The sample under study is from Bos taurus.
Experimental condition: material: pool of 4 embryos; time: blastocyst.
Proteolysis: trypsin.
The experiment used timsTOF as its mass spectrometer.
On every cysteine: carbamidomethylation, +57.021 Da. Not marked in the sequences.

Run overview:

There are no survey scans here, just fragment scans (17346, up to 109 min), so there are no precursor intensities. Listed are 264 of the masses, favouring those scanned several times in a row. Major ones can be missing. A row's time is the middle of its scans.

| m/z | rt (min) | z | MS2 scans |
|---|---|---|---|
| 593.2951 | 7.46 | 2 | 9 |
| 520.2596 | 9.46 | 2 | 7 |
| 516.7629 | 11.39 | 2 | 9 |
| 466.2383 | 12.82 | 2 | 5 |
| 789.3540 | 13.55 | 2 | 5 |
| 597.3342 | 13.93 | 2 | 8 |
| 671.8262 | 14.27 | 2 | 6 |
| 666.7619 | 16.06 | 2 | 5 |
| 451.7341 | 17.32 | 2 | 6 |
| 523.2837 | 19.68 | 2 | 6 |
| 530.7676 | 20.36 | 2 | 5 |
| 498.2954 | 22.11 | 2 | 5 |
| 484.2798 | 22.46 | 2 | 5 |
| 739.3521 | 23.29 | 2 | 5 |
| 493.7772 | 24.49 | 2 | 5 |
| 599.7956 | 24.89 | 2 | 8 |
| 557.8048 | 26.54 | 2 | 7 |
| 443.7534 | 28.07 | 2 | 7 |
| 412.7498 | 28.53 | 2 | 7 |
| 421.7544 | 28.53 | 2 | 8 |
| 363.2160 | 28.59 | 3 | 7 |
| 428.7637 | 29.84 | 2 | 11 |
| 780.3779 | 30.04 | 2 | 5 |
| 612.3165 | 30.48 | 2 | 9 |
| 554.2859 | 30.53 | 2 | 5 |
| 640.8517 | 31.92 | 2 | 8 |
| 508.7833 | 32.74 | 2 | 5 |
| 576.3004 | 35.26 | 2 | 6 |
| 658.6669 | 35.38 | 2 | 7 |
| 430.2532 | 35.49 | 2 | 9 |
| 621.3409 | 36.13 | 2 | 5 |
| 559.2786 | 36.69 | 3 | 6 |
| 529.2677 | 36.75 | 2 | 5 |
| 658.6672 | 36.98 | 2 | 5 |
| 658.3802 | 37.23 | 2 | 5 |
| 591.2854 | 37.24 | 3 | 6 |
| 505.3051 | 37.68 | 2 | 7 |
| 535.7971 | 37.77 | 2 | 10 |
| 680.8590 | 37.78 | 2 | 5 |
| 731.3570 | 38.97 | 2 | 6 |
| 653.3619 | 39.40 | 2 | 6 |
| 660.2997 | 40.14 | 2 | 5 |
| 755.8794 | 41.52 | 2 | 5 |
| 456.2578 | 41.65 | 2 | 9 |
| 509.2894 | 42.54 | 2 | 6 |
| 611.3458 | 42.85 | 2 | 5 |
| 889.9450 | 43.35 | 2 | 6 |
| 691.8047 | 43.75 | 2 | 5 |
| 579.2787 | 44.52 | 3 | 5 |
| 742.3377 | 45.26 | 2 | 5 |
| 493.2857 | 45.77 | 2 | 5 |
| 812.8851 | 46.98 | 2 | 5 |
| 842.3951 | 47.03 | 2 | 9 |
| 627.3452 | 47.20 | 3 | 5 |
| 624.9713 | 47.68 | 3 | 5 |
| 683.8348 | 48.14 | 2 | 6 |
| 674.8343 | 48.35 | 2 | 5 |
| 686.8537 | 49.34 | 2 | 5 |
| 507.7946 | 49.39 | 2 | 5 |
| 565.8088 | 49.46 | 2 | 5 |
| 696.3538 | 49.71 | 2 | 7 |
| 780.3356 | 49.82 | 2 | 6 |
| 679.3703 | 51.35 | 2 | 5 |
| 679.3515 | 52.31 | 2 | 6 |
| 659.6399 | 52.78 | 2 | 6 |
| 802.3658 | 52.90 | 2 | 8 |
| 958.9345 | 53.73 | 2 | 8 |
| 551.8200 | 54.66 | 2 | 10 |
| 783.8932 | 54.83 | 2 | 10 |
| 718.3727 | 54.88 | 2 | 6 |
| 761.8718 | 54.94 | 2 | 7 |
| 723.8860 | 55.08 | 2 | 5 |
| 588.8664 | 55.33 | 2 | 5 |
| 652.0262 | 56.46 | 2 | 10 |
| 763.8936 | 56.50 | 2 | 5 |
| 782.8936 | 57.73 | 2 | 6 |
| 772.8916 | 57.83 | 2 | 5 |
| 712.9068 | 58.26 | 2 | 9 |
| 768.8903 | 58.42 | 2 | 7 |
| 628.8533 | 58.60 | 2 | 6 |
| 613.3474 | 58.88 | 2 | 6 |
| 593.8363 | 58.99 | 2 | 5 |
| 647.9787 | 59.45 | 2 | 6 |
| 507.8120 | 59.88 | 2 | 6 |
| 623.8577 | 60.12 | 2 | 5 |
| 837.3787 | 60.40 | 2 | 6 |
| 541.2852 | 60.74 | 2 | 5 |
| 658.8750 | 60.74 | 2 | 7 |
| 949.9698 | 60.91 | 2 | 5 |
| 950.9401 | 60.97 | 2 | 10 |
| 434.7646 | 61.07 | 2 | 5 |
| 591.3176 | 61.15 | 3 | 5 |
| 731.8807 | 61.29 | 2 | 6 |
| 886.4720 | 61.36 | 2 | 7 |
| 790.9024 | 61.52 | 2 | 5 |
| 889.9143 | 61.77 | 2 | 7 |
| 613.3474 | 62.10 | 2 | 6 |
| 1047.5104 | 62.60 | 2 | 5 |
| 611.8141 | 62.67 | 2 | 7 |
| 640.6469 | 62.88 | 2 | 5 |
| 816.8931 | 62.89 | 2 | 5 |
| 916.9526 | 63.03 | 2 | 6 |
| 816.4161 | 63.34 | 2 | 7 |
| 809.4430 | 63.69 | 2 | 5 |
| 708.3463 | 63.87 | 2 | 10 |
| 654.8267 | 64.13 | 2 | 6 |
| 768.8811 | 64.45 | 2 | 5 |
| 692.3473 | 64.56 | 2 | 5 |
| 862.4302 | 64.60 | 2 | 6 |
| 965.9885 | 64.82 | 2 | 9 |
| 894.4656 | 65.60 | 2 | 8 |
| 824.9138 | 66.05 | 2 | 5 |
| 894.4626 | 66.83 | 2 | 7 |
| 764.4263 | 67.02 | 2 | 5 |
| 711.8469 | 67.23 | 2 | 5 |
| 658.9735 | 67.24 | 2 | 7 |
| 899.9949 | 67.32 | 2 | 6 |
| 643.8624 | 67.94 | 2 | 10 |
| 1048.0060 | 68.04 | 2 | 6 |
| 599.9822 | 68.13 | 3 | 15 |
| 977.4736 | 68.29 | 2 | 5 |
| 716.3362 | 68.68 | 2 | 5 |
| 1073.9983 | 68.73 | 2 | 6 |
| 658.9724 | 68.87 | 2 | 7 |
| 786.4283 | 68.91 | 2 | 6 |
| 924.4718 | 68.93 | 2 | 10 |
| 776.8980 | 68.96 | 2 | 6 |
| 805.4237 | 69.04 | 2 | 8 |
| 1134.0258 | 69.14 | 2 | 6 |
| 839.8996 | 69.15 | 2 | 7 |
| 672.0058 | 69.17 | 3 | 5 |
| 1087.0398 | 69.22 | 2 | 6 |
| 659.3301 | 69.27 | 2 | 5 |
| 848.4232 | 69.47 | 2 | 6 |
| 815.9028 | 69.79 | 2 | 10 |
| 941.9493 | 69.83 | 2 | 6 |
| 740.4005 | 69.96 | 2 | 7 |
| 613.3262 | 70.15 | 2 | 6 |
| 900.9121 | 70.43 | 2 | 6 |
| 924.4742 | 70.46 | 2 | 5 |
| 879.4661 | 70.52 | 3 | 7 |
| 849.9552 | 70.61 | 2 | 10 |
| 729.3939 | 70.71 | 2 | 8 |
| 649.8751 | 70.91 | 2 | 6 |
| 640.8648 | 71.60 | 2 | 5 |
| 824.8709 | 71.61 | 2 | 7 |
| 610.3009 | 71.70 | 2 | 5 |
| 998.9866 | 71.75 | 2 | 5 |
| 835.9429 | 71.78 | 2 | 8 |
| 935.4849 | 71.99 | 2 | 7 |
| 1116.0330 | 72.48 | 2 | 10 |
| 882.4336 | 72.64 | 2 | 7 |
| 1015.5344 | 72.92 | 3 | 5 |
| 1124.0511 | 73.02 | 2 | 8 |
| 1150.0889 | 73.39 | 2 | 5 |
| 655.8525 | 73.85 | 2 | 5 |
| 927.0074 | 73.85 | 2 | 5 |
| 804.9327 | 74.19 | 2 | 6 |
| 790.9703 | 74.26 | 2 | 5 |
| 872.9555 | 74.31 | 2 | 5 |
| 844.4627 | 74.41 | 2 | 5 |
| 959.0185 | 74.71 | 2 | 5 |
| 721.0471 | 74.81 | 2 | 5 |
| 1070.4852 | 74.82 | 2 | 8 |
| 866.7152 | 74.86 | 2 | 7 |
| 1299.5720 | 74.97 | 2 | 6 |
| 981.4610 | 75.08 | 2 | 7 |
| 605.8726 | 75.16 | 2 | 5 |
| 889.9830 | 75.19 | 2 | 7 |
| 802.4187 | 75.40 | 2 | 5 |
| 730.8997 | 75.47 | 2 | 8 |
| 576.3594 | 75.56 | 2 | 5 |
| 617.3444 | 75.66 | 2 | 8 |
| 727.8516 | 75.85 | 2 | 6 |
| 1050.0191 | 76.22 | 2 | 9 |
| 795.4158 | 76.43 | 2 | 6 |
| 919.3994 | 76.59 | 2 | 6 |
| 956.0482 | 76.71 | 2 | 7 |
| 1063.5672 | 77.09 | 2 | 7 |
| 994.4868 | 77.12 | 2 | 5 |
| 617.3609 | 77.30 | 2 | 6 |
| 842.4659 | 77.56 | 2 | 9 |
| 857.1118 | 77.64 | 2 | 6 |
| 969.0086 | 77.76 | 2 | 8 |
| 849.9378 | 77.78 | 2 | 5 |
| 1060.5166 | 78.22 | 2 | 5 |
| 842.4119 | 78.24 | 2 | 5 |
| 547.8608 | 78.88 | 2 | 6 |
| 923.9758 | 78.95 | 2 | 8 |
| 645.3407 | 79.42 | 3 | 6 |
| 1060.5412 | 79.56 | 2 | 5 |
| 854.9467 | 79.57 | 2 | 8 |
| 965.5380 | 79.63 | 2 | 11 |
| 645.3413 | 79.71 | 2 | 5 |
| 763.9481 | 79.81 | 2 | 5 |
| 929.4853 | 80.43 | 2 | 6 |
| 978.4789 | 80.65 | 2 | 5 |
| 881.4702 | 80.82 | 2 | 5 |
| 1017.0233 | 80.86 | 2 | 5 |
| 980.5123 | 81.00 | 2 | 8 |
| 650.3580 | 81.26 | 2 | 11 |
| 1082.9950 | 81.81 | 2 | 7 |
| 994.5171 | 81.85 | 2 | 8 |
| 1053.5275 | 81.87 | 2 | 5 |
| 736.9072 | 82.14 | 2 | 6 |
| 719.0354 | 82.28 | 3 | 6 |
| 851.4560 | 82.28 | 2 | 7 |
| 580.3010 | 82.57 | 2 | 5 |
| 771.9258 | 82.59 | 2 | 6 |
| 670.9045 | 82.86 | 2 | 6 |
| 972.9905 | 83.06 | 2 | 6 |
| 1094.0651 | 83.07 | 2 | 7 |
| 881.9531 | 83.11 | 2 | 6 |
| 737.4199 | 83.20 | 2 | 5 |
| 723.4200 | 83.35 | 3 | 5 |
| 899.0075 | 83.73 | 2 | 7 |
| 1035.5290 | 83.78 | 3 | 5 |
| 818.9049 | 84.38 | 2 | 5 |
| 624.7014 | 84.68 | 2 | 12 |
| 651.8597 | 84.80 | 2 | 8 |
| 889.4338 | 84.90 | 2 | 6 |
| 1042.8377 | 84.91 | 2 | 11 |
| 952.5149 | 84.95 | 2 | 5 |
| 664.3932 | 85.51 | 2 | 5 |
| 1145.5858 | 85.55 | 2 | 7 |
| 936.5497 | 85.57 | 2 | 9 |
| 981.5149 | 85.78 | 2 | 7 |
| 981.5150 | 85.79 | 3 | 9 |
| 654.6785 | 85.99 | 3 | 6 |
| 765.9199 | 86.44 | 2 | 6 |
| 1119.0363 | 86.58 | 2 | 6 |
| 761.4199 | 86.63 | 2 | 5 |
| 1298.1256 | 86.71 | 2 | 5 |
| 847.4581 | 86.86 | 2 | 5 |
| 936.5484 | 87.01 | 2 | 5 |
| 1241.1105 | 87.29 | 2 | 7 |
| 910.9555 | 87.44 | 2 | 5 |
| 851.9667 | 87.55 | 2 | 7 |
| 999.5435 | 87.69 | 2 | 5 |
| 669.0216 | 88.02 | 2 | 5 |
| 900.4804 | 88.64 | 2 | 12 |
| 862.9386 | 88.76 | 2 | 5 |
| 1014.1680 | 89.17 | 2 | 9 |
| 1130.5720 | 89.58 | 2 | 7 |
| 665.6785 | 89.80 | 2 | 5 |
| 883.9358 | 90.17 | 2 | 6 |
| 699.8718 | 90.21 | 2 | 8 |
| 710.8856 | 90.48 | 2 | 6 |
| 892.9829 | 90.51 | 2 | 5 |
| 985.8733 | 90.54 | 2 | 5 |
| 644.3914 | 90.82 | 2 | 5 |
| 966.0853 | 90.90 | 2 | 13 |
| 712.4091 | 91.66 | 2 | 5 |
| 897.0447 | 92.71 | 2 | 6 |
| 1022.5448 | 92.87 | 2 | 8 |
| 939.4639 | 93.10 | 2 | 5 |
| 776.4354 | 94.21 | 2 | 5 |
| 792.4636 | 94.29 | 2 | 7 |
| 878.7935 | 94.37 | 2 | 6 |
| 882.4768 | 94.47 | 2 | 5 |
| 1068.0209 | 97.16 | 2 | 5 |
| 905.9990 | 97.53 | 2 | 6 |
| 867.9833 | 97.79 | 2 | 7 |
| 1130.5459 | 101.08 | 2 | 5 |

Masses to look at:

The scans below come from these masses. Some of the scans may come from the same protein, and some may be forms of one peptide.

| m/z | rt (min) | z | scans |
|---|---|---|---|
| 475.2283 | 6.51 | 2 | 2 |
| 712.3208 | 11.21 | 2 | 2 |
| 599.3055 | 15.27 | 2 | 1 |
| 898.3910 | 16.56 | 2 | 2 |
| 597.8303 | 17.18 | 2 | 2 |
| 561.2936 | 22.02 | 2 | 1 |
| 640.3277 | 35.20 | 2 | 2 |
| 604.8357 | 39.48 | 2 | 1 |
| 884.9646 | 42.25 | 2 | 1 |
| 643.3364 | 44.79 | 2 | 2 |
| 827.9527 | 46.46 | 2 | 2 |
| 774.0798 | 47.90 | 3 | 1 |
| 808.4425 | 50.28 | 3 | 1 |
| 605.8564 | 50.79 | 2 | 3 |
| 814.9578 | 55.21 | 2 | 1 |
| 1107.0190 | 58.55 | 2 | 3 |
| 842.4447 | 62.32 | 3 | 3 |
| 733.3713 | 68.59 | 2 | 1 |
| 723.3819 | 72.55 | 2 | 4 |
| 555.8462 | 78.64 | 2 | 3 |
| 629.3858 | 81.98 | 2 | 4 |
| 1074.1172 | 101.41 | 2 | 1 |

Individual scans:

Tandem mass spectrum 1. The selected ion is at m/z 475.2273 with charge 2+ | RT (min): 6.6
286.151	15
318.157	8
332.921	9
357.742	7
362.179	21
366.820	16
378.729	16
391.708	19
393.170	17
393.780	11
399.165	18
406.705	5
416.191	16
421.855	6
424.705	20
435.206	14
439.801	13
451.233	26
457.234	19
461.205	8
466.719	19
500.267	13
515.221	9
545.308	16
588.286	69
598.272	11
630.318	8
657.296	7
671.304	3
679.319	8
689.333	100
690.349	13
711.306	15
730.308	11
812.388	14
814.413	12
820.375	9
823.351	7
ID: M[+15.9949]ITHFER
Reliability: high
Matched peaks: {"451.23": "y3", "588.29": "y4", "689.33": "y5", "362.18": "b3", "286.15": "y2-H2O", "466.72": "parent-NH3²⁺", "515.22": "internal THFE"}

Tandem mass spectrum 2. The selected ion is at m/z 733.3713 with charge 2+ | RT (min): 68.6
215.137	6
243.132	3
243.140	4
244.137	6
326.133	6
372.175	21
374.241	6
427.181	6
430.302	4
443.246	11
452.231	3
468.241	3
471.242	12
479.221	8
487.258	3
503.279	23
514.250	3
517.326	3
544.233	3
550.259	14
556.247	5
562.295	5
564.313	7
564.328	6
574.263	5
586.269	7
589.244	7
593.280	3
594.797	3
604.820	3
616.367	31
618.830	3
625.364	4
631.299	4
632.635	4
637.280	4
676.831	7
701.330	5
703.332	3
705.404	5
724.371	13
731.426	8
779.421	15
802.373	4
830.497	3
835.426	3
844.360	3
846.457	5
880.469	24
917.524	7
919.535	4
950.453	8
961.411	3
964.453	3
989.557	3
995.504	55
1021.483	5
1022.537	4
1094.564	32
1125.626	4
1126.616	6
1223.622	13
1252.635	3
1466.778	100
ID: LEEVDTYLENLK
Reliability: very high
Matched peaks: {"374.24": "y3", "503.28": "y4", "616.37": "y5", "779.42": "y6", "880.47": "y7", "995.50": "y8", "1094.56": "y9", "1223.62": "y10", "676.83": "y11²⁺", "243.13": "b2", "372.18": "b3", "471.24": "b4", "586.27": "b5", "215.14": "a2", "443.25": "a4", "724.37": "parent-H2O²⁺"}

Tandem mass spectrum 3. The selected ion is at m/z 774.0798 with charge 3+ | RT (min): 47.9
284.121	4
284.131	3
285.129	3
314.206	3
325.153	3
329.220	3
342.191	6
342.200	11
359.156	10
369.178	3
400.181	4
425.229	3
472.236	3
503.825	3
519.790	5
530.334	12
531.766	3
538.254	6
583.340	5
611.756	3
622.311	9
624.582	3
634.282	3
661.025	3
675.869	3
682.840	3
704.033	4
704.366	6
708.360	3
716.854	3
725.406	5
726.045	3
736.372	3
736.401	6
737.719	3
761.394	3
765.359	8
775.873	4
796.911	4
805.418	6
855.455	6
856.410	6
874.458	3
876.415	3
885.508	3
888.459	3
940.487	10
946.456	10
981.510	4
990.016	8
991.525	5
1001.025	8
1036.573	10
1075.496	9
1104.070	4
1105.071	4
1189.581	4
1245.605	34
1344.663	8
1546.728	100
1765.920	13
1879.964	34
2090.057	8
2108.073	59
ID: IVEVNGVCVEGKPHGEVVSAIK
Reliability: high
Matched peaks: {"1036.57": "y10", "675.87": "y13²⁺", "725.41": "y14²⁺", "805.42": "y15²⁺", "1765.92": "y17", "1879.96": "y18", "940.49": "y18²⁺", "990.02": "y19²⁺", "2108.07": "y20", "1104.07": "y21²⁺", "342.20": "b3", "796.91": "y15-NH3²⁺", "874.46": "y17-H2O²⁺", "981.51": "y19-NH3²⁺", "2090.06": "y20-H2O", "682.84": "b13-NH3²⁺", "314.21": "a3", "400.18": "internal EVNG"}

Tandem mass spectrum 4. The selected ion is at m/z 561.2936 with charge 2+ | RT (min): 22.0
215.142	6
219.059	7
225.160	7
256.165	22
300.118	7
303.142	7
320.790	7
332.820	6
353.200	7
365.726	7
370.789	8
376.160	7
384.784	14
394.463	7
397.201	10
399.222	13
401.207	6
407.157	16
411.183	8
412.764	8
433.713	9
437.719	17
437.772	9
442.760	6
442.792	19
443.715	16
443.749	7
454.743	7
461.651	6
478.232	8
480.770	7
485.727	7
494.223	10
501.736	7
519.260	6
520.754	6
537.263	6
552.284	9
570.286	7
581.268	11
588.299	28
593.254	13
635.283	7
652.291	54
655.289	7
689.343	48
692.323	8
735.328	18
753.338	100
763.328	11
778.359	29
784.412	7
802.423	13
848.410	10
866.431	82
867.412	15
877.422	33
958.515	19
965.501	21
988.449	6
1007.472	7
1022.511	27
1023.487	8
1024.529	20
ID: VGVLTASM[+15.9949]EAK
Reliability: very high
Matched peaks: {"494.22": "y4", "581.27": "y5", "652.29": "y6", "753.34": "y7", "866.43": "y8", "433.71": "y8²⁺", "965.50": "y9", "1022.51": "y10", "256.17": "b3", "689.34": "y7-CH4SO", "735.33": "y7-H2O", "802.42": "y8-CH4SO", "848.41": "y8-H2O", "958.52": "y10-CH4SO", "552.28": "parent-H2O²⁺", "407.16": "internal TASM[+15.9949]"}

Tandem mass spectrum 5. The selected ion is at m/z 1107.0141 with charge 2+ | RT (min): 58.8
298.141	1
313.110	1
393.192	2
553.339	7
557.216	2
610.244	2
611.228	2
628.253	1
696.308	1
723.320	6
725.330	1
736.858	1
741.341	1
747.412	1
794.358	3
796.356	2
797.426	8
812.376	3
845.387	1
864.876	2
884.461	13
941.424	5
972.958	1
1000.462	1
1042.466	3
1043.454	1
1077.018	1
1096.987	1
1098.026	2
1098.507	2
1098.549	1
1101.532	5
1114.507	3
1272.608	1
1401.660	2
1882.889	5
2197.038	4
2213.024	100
ID: ENSPEALAETASESPM[+15.9949]PPLAR
Reliability: very high
Matched peaks: {"553.34": "y5", "797.43": "y7", "884.46": "y8", "1272.61": "y12", "1401.66": "y13", "736.86": "y14²⁺", "1882.89": "y18", "557.22": "b5", "628.25": "b6", "741.34": "b7", "812.38": "b8", "941.42": "b9", "1042.47": "b10", "313.11": "b3-H2O", "610.24": "b6-H2O", "611.23": "b6-NH3", "723.32": "b7-H2O", "794.36": "b8-H2O", "1098.03": "parent-H2O²⁺", "1098.51": "parent-NH3²⁺", "2213.02": "parent", "298.14": "internal PEA"}

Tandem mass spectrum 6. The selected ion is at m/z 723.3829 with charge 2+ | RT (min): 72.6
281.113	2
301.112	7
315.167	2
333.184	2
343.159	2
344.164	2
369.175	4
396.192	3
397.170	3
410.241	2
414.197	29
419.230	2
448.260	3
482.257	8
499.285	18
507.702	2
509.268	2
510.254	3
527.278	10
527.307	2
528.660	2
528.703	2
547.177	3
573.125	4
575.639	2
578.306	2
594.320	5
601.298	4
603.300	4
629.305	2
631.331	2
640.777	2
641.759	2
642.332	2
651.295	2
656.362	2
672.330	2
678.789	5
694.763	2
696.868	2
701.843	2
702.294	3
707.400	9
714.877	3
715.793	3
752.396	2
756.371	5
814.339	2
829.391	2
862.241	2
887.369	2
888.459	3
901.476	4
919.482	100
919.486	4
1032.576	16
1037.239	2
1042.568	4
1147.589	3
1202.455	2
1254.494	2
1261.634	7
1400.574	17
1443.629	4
ID: LANDLPDLFQTAK
Reliability: very high
Matched peaks: {"594.32": "y5", "707.40": "y6", "919.49": "y8", "1032.58": "y9", "1147.59": "y10", "1261.63": "y11", "631.33": "y11²⁺", "414.20": "b4", "527.28": "b5", "901.48": "y8-H2O", "396.19": "b4-H2O", "397.17": "b4-NH3", "509.27": "b5-H2O", "510.25": "b5-NH3", "499.29": "a5", "714.88": "parent-NH3²⁺", "301.11": "internal AND", "343.16": "internal NDL", "601.30": "internal PDLFQ"}

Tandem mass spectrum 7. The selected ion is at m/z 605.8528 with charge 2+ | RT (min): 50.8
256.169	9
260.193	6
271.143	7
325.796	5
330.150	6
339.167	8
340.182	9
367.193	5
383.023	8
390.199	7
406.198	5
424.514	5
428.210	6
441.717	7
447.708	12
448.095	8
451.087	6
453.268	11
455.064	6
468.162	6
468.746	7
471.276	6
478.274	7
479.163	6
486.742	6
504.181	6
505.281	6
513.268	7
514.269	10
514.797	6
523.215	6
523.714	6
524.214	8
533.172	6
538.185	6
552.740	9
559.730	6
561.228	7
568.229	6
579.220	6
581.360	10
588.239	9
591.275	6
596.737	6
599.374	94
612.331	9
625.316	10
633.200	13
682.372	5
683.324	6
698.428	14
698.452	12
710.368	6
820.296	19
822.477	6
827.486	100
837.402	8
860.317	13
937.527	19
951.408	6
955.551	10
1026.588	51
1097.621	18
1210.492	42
ID: IAAQEVPIEIK
Reliability: very high
Matched peaks: {"260.19": "y2", "599.37": "y5", "698.45": "y6", "827.49": "y7", "955.55": "y8", "478.27": "y8²⁺", "1026.59": "y9", "1097.62": "y10", "256.17": "b3", "513.27": "b5", "612.33": "b6", "822.48": "b8", "581.36": "y5-H2O", "937.53": "y8-H2O", "505.28": "y9-NH3²⁺", "367.19": "b4-NH3", "271.14": "internal AAQ", "453.27": "internal PIEI"}

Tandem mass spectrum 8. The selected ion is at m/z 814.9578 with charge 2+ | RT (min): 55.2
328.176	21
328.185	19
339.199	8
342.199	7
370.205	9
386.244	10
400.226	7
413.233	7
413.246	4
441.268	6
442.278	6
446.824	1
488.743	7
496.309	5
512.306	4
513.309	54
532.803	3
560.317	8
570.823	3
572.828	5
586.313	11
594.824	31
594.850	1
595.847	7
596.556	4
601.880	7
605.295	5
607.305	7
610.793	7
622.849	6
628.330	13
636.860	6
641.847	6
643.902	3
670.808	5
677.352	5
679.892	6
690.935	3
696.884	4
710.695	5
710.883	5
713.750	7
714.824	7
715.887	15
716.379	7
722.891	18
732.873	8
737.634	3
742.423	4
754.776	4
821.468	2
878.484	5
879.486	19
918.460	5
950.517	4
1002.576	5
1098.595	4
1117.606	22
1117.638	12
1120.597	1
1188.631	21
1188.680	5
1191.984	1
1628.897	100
ID: VVEIAPAAHLDPQLR
Reliability: very high
Matched peaks: {"513.31": "y4", "628.33": "y5", "878.48": "y7", "1117.61": "y10", "1188.63": "y11", "594.82": "y11²⁺", "715.89": "y13²⁺", "328.19": "b3", "441.27": "b4", "512.31": "b5", "586.31": "y11-NH3²⁺", "1098.60": "b11-H2O", "1628.90": "parent", "339.20": "internal PQL", "342.20": "internal VEI"}

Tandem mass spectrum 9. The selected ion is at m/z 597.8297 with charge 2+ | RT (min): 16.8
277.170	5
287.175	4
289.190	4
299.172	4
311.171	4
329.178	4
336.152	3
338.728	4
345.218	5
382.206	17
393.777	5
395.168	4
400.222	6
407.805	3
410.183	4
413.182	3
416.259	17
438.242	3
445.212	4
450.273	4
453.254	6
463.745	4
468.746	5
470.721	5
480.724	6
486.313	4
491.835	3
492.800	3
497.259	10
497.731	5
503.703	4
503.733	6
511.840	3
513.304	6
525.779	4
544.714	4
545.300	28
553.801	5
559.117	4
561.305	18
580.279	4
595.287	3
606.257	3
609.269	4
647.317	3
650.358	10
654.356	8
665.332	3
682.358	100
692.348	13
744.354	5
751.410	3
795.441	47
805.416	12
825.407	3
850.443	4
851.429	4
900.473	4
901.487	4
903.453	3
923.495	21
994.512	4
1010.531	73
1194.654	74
ID: ALSQIHEAAVR
Reliability: very high
Matched peaks: {"345.22": "y3", "416.26": "y4", "545.30": "y5", "682.36": "y6", "795.44": "y7", "923.50": "y8", "1010.53": "y9", "513.30": "b5", "650.36": "b6", "850.44": "b8", "665.33": "y6-NH3", "497.26": "y9-NH3²⁺", "553.80": "y10-NH3²⁺", "382.21": "b4-H2O", "1194.65": "parent", "311.17": "internal LSQ-H2O", "329.18": "internal LSQ"}

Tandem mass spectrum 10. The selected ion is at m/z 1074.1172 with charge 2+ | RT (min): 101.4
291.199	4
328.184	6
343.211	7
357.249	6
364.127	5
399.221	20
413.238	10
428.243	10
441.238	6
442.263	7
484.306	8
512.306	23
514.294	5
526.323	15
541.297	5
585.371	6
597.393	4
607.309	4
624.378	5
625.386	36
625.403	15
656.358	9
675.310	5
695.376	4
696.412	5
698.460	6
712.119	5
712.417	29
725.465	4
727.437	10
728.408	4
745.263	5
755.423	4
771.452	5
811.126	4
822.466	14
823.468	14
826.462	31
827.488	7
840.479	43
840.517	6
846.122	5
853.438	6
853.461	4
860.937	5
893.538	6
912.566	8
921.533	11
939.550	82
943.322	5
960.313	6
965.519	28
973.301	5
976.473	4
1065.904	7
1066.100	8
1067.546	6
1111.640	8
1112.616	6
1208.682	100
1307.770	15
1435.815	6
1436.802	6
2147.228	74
ID: ALVDILSQVPEAALQEILPK
Reliability: very high
Matched peaks: {"357.25": "y3", "727.44": "y6", "840.52": "y7", "1111.64": "y10", "1208.68": "y11", "1307.77": "y12", "1435.82": "y13", "399.22": "b4", "512.31": "b5", "625.39": "b6", "712.42": "b7", "840.48": "b8", "939.55": "b9", "893.54": "y8-H2O", "822.47": "b8-H2O", "823.47": "b8-NH3", "921.53": "b9-H2O", "597.39": "a6", "2147.23": "parent", "328.18": "internal LVD", "442.26": "internal ILSQ"}

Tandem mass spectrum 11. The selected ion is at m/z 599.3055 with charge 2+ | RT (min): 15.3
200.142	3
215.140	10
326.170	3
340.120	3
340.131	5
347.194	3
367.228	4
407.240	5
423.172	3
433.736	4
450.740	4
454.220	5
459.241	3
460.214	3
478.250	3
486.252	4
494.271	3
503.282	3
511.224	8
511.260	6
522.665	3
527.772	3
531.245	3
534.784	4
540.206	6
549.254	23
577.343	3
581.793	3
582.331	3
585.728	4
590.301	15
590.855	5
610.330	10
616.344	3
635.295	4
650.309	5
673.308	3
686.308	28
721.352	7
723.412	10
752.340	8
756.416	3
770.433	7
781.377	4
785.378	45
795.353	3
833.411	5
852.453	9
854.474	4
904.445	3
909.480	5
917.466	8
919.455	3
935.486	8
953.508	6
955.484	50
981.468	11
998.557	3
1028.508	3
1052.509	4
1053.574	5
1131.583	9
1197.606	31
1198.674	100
ID: EIGIVHSDAEK
Reliability: very high
Matched peaks: {"347.19": "y3", "549.25": "y5", "686.31": "y6", "785.38": "y7", "955.48": "y9", "478.25": "y9²⁺", "534.78": "y10²⁺", "531.25": "y5-H2O", "833.41": "b8-H2O", "904.45": "b9-H2O", "215.14": "a2", "590.30": "parent-H2O²⁺", "1197.61": "parent", "407.24": "internal GIVH"}

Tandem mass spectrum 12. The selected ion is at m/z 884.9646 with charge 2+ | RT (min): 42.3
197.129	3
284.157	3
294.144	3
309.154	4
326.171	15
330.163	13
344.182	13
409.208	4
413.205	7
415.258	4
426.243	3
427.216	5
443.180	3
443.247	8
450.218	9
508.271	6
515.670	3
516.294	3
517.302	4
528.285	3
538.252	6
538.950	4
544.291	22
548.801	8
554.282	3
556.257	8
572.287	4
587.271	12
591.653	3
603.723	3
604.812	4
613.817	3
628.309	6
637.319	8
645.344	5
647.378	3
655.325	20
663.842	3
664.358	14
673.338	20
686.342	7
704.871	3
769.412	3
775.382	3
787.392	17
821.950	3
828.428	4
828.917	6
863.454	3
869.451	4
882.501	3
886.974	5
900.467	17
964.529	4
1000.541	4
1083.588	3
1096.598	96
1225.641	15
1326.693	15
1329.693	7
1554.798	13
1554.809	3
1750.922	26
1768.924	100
ID: LTEVTEPVLTVHSESK
Reliability: very high
Matched peaks: {"450.22": "y4", "587.27": "y5", "686.34": "y6", "787.39": "y7", "900.47": "y8", "1096.60": "y10", "548.80": "y10²⁺", "1225.64": "y11", "1326.69": "y12", "663.84": "y12²⁺", "1554.80": "y14", "828.43": "y15²⁺", "344.18": "b3", "443.25": "b4", "544.29": "b5", "673.34": "b6", "869.45": "b8", "1083.59": "b10", "604.81": "y11-NH3²⁺", "704.87": "y13-NH3²⁺", "197.13": "b2-H2O", "326.17": "b3-H2O", "655.33": "b6-H2O", "964.53": "b9-H2O", "645.34": "a6", "1768.92": "parent", "330.16": "internal TEV", "427.22": "internal VTEP"}

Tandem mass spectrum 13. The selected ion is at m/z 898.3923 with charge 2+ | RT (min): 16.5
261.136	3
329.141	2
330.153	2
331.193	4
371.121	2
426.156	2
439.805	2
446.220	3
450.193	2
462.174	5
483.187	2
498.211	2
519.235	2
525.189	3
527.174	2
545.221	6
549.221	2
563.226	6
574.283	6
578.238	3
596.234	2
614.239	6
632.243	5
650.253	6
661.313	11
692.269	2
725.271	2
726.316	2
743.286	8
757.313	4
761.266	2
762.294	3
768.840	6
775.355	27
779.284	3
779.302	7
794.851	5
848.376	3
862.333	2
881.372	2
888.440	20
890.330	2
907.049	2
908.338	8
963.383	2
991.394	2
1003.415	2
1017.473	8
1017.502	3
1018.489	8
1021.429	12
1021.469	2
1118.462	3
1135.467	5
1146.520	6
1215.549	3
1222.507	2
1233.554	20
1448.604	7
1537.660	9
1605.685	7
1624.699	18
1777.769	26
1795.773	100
ID: TASSDTSEELNSQDSPK
Reliability: very high
Matched peaks: {"331.19": "y3", "446.22": "y4", "574.28": "y5", "661.31": "y6", "775.36": "y7", "888.44": "y8", "1017.47": "y9", "1146.52": "y10", "1233.55": "y11", "768.84": "y14²⁺", "462.17": "b5", "563.23": "b6", "650.25": "b7", "779.30": "b8", "908.34": "b9", "1021.43": "b10", "1135.47": "b11", "1222.51": "b12", "1215.55": "y11-H2O", "1605.69": "y15-H2O", "329.14": "b4-H2O", "545.22": "b6-H2O", "632.24": "b7-H2O", "890.33": "b9-H2O", "1003.42": "b10-H2O", "1118.46": "b11-NH3", "1795.77": "parent"}

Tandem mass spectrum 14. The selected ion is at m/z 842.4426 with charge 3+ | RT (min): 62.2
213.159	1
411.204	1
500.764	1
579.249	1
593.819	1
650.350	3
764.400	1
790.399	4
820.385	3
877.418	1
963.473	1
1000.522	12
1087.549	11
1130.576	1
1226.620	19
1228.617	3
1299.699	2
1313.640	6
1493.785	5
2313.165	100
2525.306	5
ID: VIPSQEHLQGPLPEPITNGEIEK
Reliability: high
Matched peaks: {"790.40": "y7", "1000.52": "y9", "500.76": "y9²⁺", "1226.62": "y11", "1493.79": "y14", "2313.17": "y21", "213.16": "b2", "593.82": "b11²⁺", "1299.70": "b12", "650.35": "b12²⁺", "2525.31": "parent", "579.25": "internal PSQEH"}

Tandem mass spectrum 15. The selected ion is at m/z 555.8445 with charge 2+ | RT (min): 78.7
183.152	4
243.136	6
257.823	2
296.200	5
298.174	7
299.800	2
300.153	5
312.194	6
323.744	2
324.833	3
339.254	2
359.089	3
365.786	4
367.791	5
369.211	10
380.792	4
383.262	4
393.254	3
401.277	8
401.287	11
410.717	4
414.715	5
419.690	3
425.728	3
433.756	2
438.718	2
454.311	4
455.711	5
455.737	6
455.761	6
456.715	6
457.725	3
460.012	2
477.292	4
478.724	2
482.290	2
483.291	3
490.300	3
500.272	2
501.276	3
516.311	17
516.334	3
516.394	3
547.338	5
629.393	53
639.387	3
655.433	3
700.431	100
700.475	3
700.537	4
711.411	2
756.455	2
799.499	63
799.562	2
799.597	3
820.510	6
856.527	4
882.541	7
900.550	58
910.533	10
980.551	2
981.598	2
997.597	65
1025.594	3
ID: LPTVALDLLR
Reliability: very high
Matched peaks: {"401.29": "y3", "516.31": "y4", "629.39": "y5", "700.43": "y6", "799.50": "y7", "900.55": "y8", "997.60": "y9", "312.19": "b3", "482.29": "b5", "882.54": "y8-H2O", "490.30": "y9-H2O²⁺", "393.25": "b4-H2O", "183.15": "a2", "547.34": "parent-NH3²⁺", "298.17": "internal PTV", "300.15": "internal ALD", "369.21": "internal PTVA"}

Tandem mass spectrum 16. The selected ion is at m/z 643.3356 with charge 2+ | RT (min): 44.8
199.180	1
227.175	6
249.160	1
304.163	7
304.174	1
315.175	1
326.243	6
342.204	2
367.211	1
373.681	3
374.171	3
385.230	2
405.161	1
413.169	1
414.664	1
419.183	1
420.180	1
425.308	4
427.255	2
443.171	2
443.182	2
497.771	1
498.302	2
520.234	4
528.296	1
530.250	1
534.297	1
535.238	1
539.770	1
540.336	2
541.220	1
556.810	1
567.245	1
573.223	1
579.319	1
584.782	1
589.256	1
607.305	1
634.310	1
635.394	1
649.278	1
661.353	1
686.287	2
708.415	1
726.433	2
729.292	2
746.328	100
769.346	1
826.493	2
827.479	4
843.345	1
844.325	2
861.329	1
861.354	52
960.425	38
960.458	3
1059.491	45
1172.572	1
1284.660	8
ID: LLVVDPETDER
Reliability: very high
Matched peaks: {"304.16": "y2", "419.18": "y3", "520.23": "y4", "649.28": "y5", "746.33": "y6", "861.35": "y7", "960.43": "y8", "1059.49": "y9", "530.25": "y9²⁺", "1172.57": "y10", "227.18": "b2", "326.24": "b3", "425.31": "b4", "540.34": "b5", "729.29": "y6-NH3", "843.35": "y7-H2O", "844.33": "y7-NH3", "199.18": "a2", "427.26": "internal LVVD"}

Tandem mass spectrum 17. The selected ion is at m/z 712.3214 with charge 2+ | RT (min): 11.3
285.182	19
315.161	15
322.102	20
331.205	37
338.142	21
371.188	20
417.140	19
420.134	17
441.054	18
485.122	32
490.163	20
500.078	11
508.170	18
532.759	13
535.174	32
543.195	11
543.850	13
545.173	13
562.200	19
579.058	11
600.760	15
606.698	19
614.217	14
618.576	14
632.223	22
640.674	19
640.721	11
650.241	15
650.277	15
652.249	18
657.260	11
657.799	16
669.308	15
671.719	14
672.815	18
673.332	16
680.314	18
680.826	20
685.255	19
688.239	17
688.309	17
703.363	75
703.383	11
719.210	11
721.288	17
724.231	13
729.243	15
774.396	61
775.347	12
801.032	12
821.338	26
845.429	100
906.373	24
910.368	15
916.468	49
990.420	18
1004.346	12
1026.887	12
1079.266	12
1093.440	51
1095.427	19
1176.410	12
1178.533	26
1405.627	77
ID: STGDM[+15.9949]AAAGSVEPSK
Reliability: high
Matched peaks: {"703.36": "y7", "774.40": "y8", "845.43": "y9", "916.47": "y10", "1178.53": "y12", "508.17": "b5", "650.24": "b7", "721.29": "b8", "1093.44": "b12", "490.16": "b5-H2O", "632.22": "b7-H2O"}

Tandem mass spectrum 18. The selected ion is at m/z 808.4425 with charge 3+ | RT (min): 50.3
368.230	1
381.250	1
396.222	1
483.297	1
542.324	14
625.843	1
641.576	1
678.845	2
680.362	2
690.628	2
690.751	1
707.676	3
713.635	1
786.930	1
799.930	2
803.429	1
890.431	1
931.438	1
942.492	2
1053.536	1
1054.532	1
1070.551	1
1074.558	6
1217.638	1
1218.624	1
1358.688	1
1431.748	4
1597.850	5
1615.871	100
ID: no confident match

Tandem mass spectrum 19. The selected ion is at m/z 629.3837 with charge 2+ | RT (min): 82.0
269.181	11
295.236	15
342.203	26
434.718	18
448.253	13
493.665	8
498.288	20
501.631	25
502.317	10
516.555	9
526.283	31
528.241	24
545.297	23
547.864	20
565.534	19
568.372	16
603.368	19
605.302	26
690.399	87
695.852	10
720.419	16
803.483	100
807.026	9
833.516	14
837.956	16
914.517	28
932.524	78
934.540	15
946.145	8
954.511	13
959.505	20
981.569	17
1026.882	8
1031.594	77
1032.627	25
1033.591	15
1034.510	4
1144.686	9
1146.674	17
ID: ILVELSTLLEK
Reliability: very high
Matched peaks: {"502.32": "y4", "603.37": "y5", "690.40": "y6", "803.48": "y7", "932.52": "y8", "1031.59": "y9", "1144.69": "y10", "568.37": "b5", "914.52": "y8-H2O", "342.20": "internal LVE"}

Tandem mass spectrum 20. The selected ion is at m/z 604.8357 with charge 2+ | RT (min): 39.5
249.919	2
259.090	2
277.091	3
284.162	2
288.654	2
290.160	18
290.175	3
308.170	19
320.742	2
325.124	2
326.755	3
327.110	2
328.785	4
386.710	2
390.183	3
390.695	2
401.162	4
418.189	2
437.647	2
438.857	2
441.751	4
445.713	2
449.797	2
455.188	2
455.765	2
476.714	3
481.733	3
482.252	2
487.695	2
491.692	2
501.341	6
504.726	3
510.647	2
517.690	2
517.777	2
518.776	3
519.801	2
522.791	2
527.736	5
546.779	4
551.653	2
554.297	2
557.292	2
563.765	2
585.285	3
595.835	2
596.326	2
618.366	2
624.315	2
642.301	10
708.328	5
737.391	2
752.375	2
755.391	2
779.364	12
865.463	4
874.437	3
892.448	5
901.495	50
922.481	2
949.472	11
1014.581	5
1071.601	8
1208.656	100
ID: HGLPSTDALGLK
Reliability: very high
Matched peaks: {"501.34": "y5", "901.50": "y9", "1014.58": "y10", "1071.60": "y11", "308.17": "b3", "708.33": "b7", "779.36": "b8", "390.18": "b8²⁺", "892.45": "b9", "949.47": "b10", "290.16": "b3-H2O", "874.44": "b9-H2O", "1208.66": "parent", "401.16": "internal PSTD", "585.29": "internal PSTDAL"}

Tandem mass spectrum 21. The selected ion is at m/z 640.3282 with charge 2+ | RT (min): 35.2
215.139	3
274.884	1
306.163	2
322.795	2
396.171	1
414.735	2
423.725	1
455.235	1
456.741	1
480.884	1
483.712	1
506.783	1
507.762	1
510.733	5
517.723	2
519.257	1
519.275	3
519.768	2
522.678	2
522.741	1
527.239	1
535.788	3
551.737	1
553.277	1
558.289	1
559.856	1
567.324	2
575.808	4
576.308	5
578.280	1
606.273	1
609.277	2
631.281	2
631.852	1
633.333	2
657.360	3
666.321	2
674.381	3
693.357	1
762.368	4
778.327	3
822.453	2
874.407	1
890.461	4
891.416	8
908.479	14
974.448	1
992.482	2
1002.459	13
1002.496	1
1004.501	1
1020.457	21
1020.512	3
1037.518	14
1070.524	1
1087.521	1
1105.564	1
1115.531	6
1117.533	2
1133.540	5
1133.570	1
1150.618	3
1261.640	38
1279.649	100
ID: ELESFREELK
Reliability: very high
Matched peaks: {"674.38": "y5", "908.48": "y7", "1037.52": "y8", "519.26": "y8²⁺", "1150.62": "y9", "575.81": "y9²⁺", "606.27": "b5", "762.37": "b6", "891.42": "b7", "1020.46": "b8", "510.73": "b8²⁺", "1133.54": "b9", "657.36": "y5-NH3", "890.46": "y7-H2O", "1133.57": "y9-NH3", "1002.46": "b8-H2O", "1115.53": "b9-H2O", "215.14": "a2", "578.28": "a5", "1279.65": "parent"}

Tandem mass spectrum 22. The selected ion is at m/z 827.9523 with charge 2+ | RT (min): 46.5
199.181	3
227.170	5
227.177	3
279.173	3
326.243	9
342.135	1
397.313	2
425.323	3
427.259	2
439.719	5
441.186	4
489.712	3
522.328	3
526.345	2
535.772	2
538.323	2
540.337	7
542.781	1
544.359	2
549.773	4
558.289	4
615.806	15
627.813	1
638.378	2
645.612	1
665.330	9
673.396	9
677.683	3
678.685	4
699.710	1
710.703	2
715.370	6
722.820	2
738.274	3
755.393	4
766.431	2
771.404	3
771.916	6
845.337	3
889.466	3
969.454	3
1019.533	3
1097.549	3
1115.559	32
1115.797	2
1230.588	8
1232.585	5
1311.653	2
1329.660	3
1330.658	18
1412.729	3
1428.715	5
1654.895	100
Against scan 16, the neutral mass is about 369.23 Da heavier. Recurring here: that scan's b2, b3 and b5. Shifted by that mass: that scan's y2 to 673.40 (y5 here), y4 to 889.47 (y7 here), y6 to 1115.56 (y9 here), y7 to 1230.59 (y10 here), y8 to 1329.66 (y11 here).
ID: LLVVDPETDERLQK
Reliability: very high
Matched peaks: {"544.36": "y4", "673.40": "y5", "889.47": "y7", "1115.56": "y9", "558.29": "y9²⁺", "1230.59": "y10", "615.81": "y10²⁺", "1329.66": "y11", "665.33": "y11²⁺", "1428.72": "y12", "771.40": "y13²⁺", "227.18": "b2", "326.24": "b3", "540.34": "b5", "766.43": "b7", "526.35": "y4-H2O", "1097.55": "y9-H2O", "549.77": "y9-NH3²⁺", "1311.65": "y11-H2O", "522.33": "b5-H2O", "199.18": "a2", "1654.90": "parent"}

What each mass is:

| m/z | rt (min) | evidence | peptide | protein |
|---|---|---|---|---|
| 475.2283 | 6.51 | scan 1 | M[+15.9949]ITHFER | TMEM87A |
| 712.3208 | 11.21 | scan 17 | STGDM[+15.9949]AAAGSVEPSK | TJP2 |
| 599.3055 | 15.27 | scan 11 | EIGIVHSDAEK | PNN |
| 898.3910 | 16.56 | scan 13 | TASSDTSEELNSQDSPK | NHERF1 |
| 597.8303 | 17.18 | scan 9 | ALSQIHEAAVR | MYOF |
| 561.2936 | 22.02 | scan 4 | VGVLTASM[+15.9949]EAK | LIMA1 |
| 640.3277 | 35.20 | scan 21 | ELESFREELK | LRPAP1 |
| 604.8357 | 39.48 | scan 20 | HGLPSTDALGLK | SLC12A4 |
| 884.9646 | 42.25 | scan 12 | LTEVTEPVLTVHSESK | PNN |
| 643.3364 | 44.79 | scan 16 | LLVVDPETDER | NHERF1 |
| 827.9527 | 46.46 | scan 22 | LLVVDPETDERLQK | NHERF1 |
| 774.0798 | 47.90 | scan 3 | IVEVNGVCVEGKPHGEVVSAIK | NHERF1 |
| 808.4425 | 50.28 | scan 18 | not assigned | - |
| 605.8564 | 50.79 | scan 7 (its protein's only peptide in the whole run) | IAAQEVPIEIK | ACOT8 (rests on one peptide) |
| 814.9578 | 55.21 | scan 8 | VVEIAPAAHLDPQLR | PC |
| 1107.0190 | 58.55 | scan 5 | ENSPEALAETASESPM[+15.9949]PPLAR | NHERF1 |
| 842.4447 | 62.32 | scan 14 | VIPSQEHLQGPLPEPITNGEIEK | NHERF1 |
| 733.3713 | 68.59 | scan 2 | LEEVDTYLENLK | TMEM87A |
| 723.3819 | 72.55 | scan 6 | LANDLPDLFQTAK | TJP2 |
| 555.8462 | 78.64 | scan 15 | LPTVALDLLR | MYBBP1A |
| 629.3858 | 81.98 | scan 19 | ILVELSTLLEK | MYOF |
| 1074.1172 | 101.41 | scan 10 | ALVDILSQVPEAALQEILPK | MYBBP1A |

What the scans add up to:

- Scans 1 and 2: 2 peptides of Transmembrane protein 87A (TMEM87A, A0AAA9TJA9). These scans cover residues 98-109 and 546-552 of its 556 residues.
- Scans 3, 5, 13, 14, 16 and 22: 6 peptides of Na(+)/H(+) exchange regulatory cofactor NHE-RF1 (NHERF1, Q3SZK8). These scans cover residues 88-101, 207-228 and 252-312 of its 368 residues.
- Scans 6 and 17: 2 peptides of Tight junction protein 2 (TJP2, A0A3Q1NJS7). These scans cover residues 445-459 and 731-743 of its 1174 residues.
- Scans 9 and 19: 2 peptides of Myoferlin (MYOF, F1N3I4). These scans cover residues 536-546 and 728-738 of its 2045 residues.
- Scans 10 and 15: 2 peptides of MYB binding protein 1a (MYBBP1A, E1BKX3). These scans cover residues 184-203 and 268-277 of its 1353 residues.
- Scans 11 and 12: 2 peptides of Pinin (PNN, Q3SYT5). These scans cover residues 342-352 and 542-557 of its 721 residues.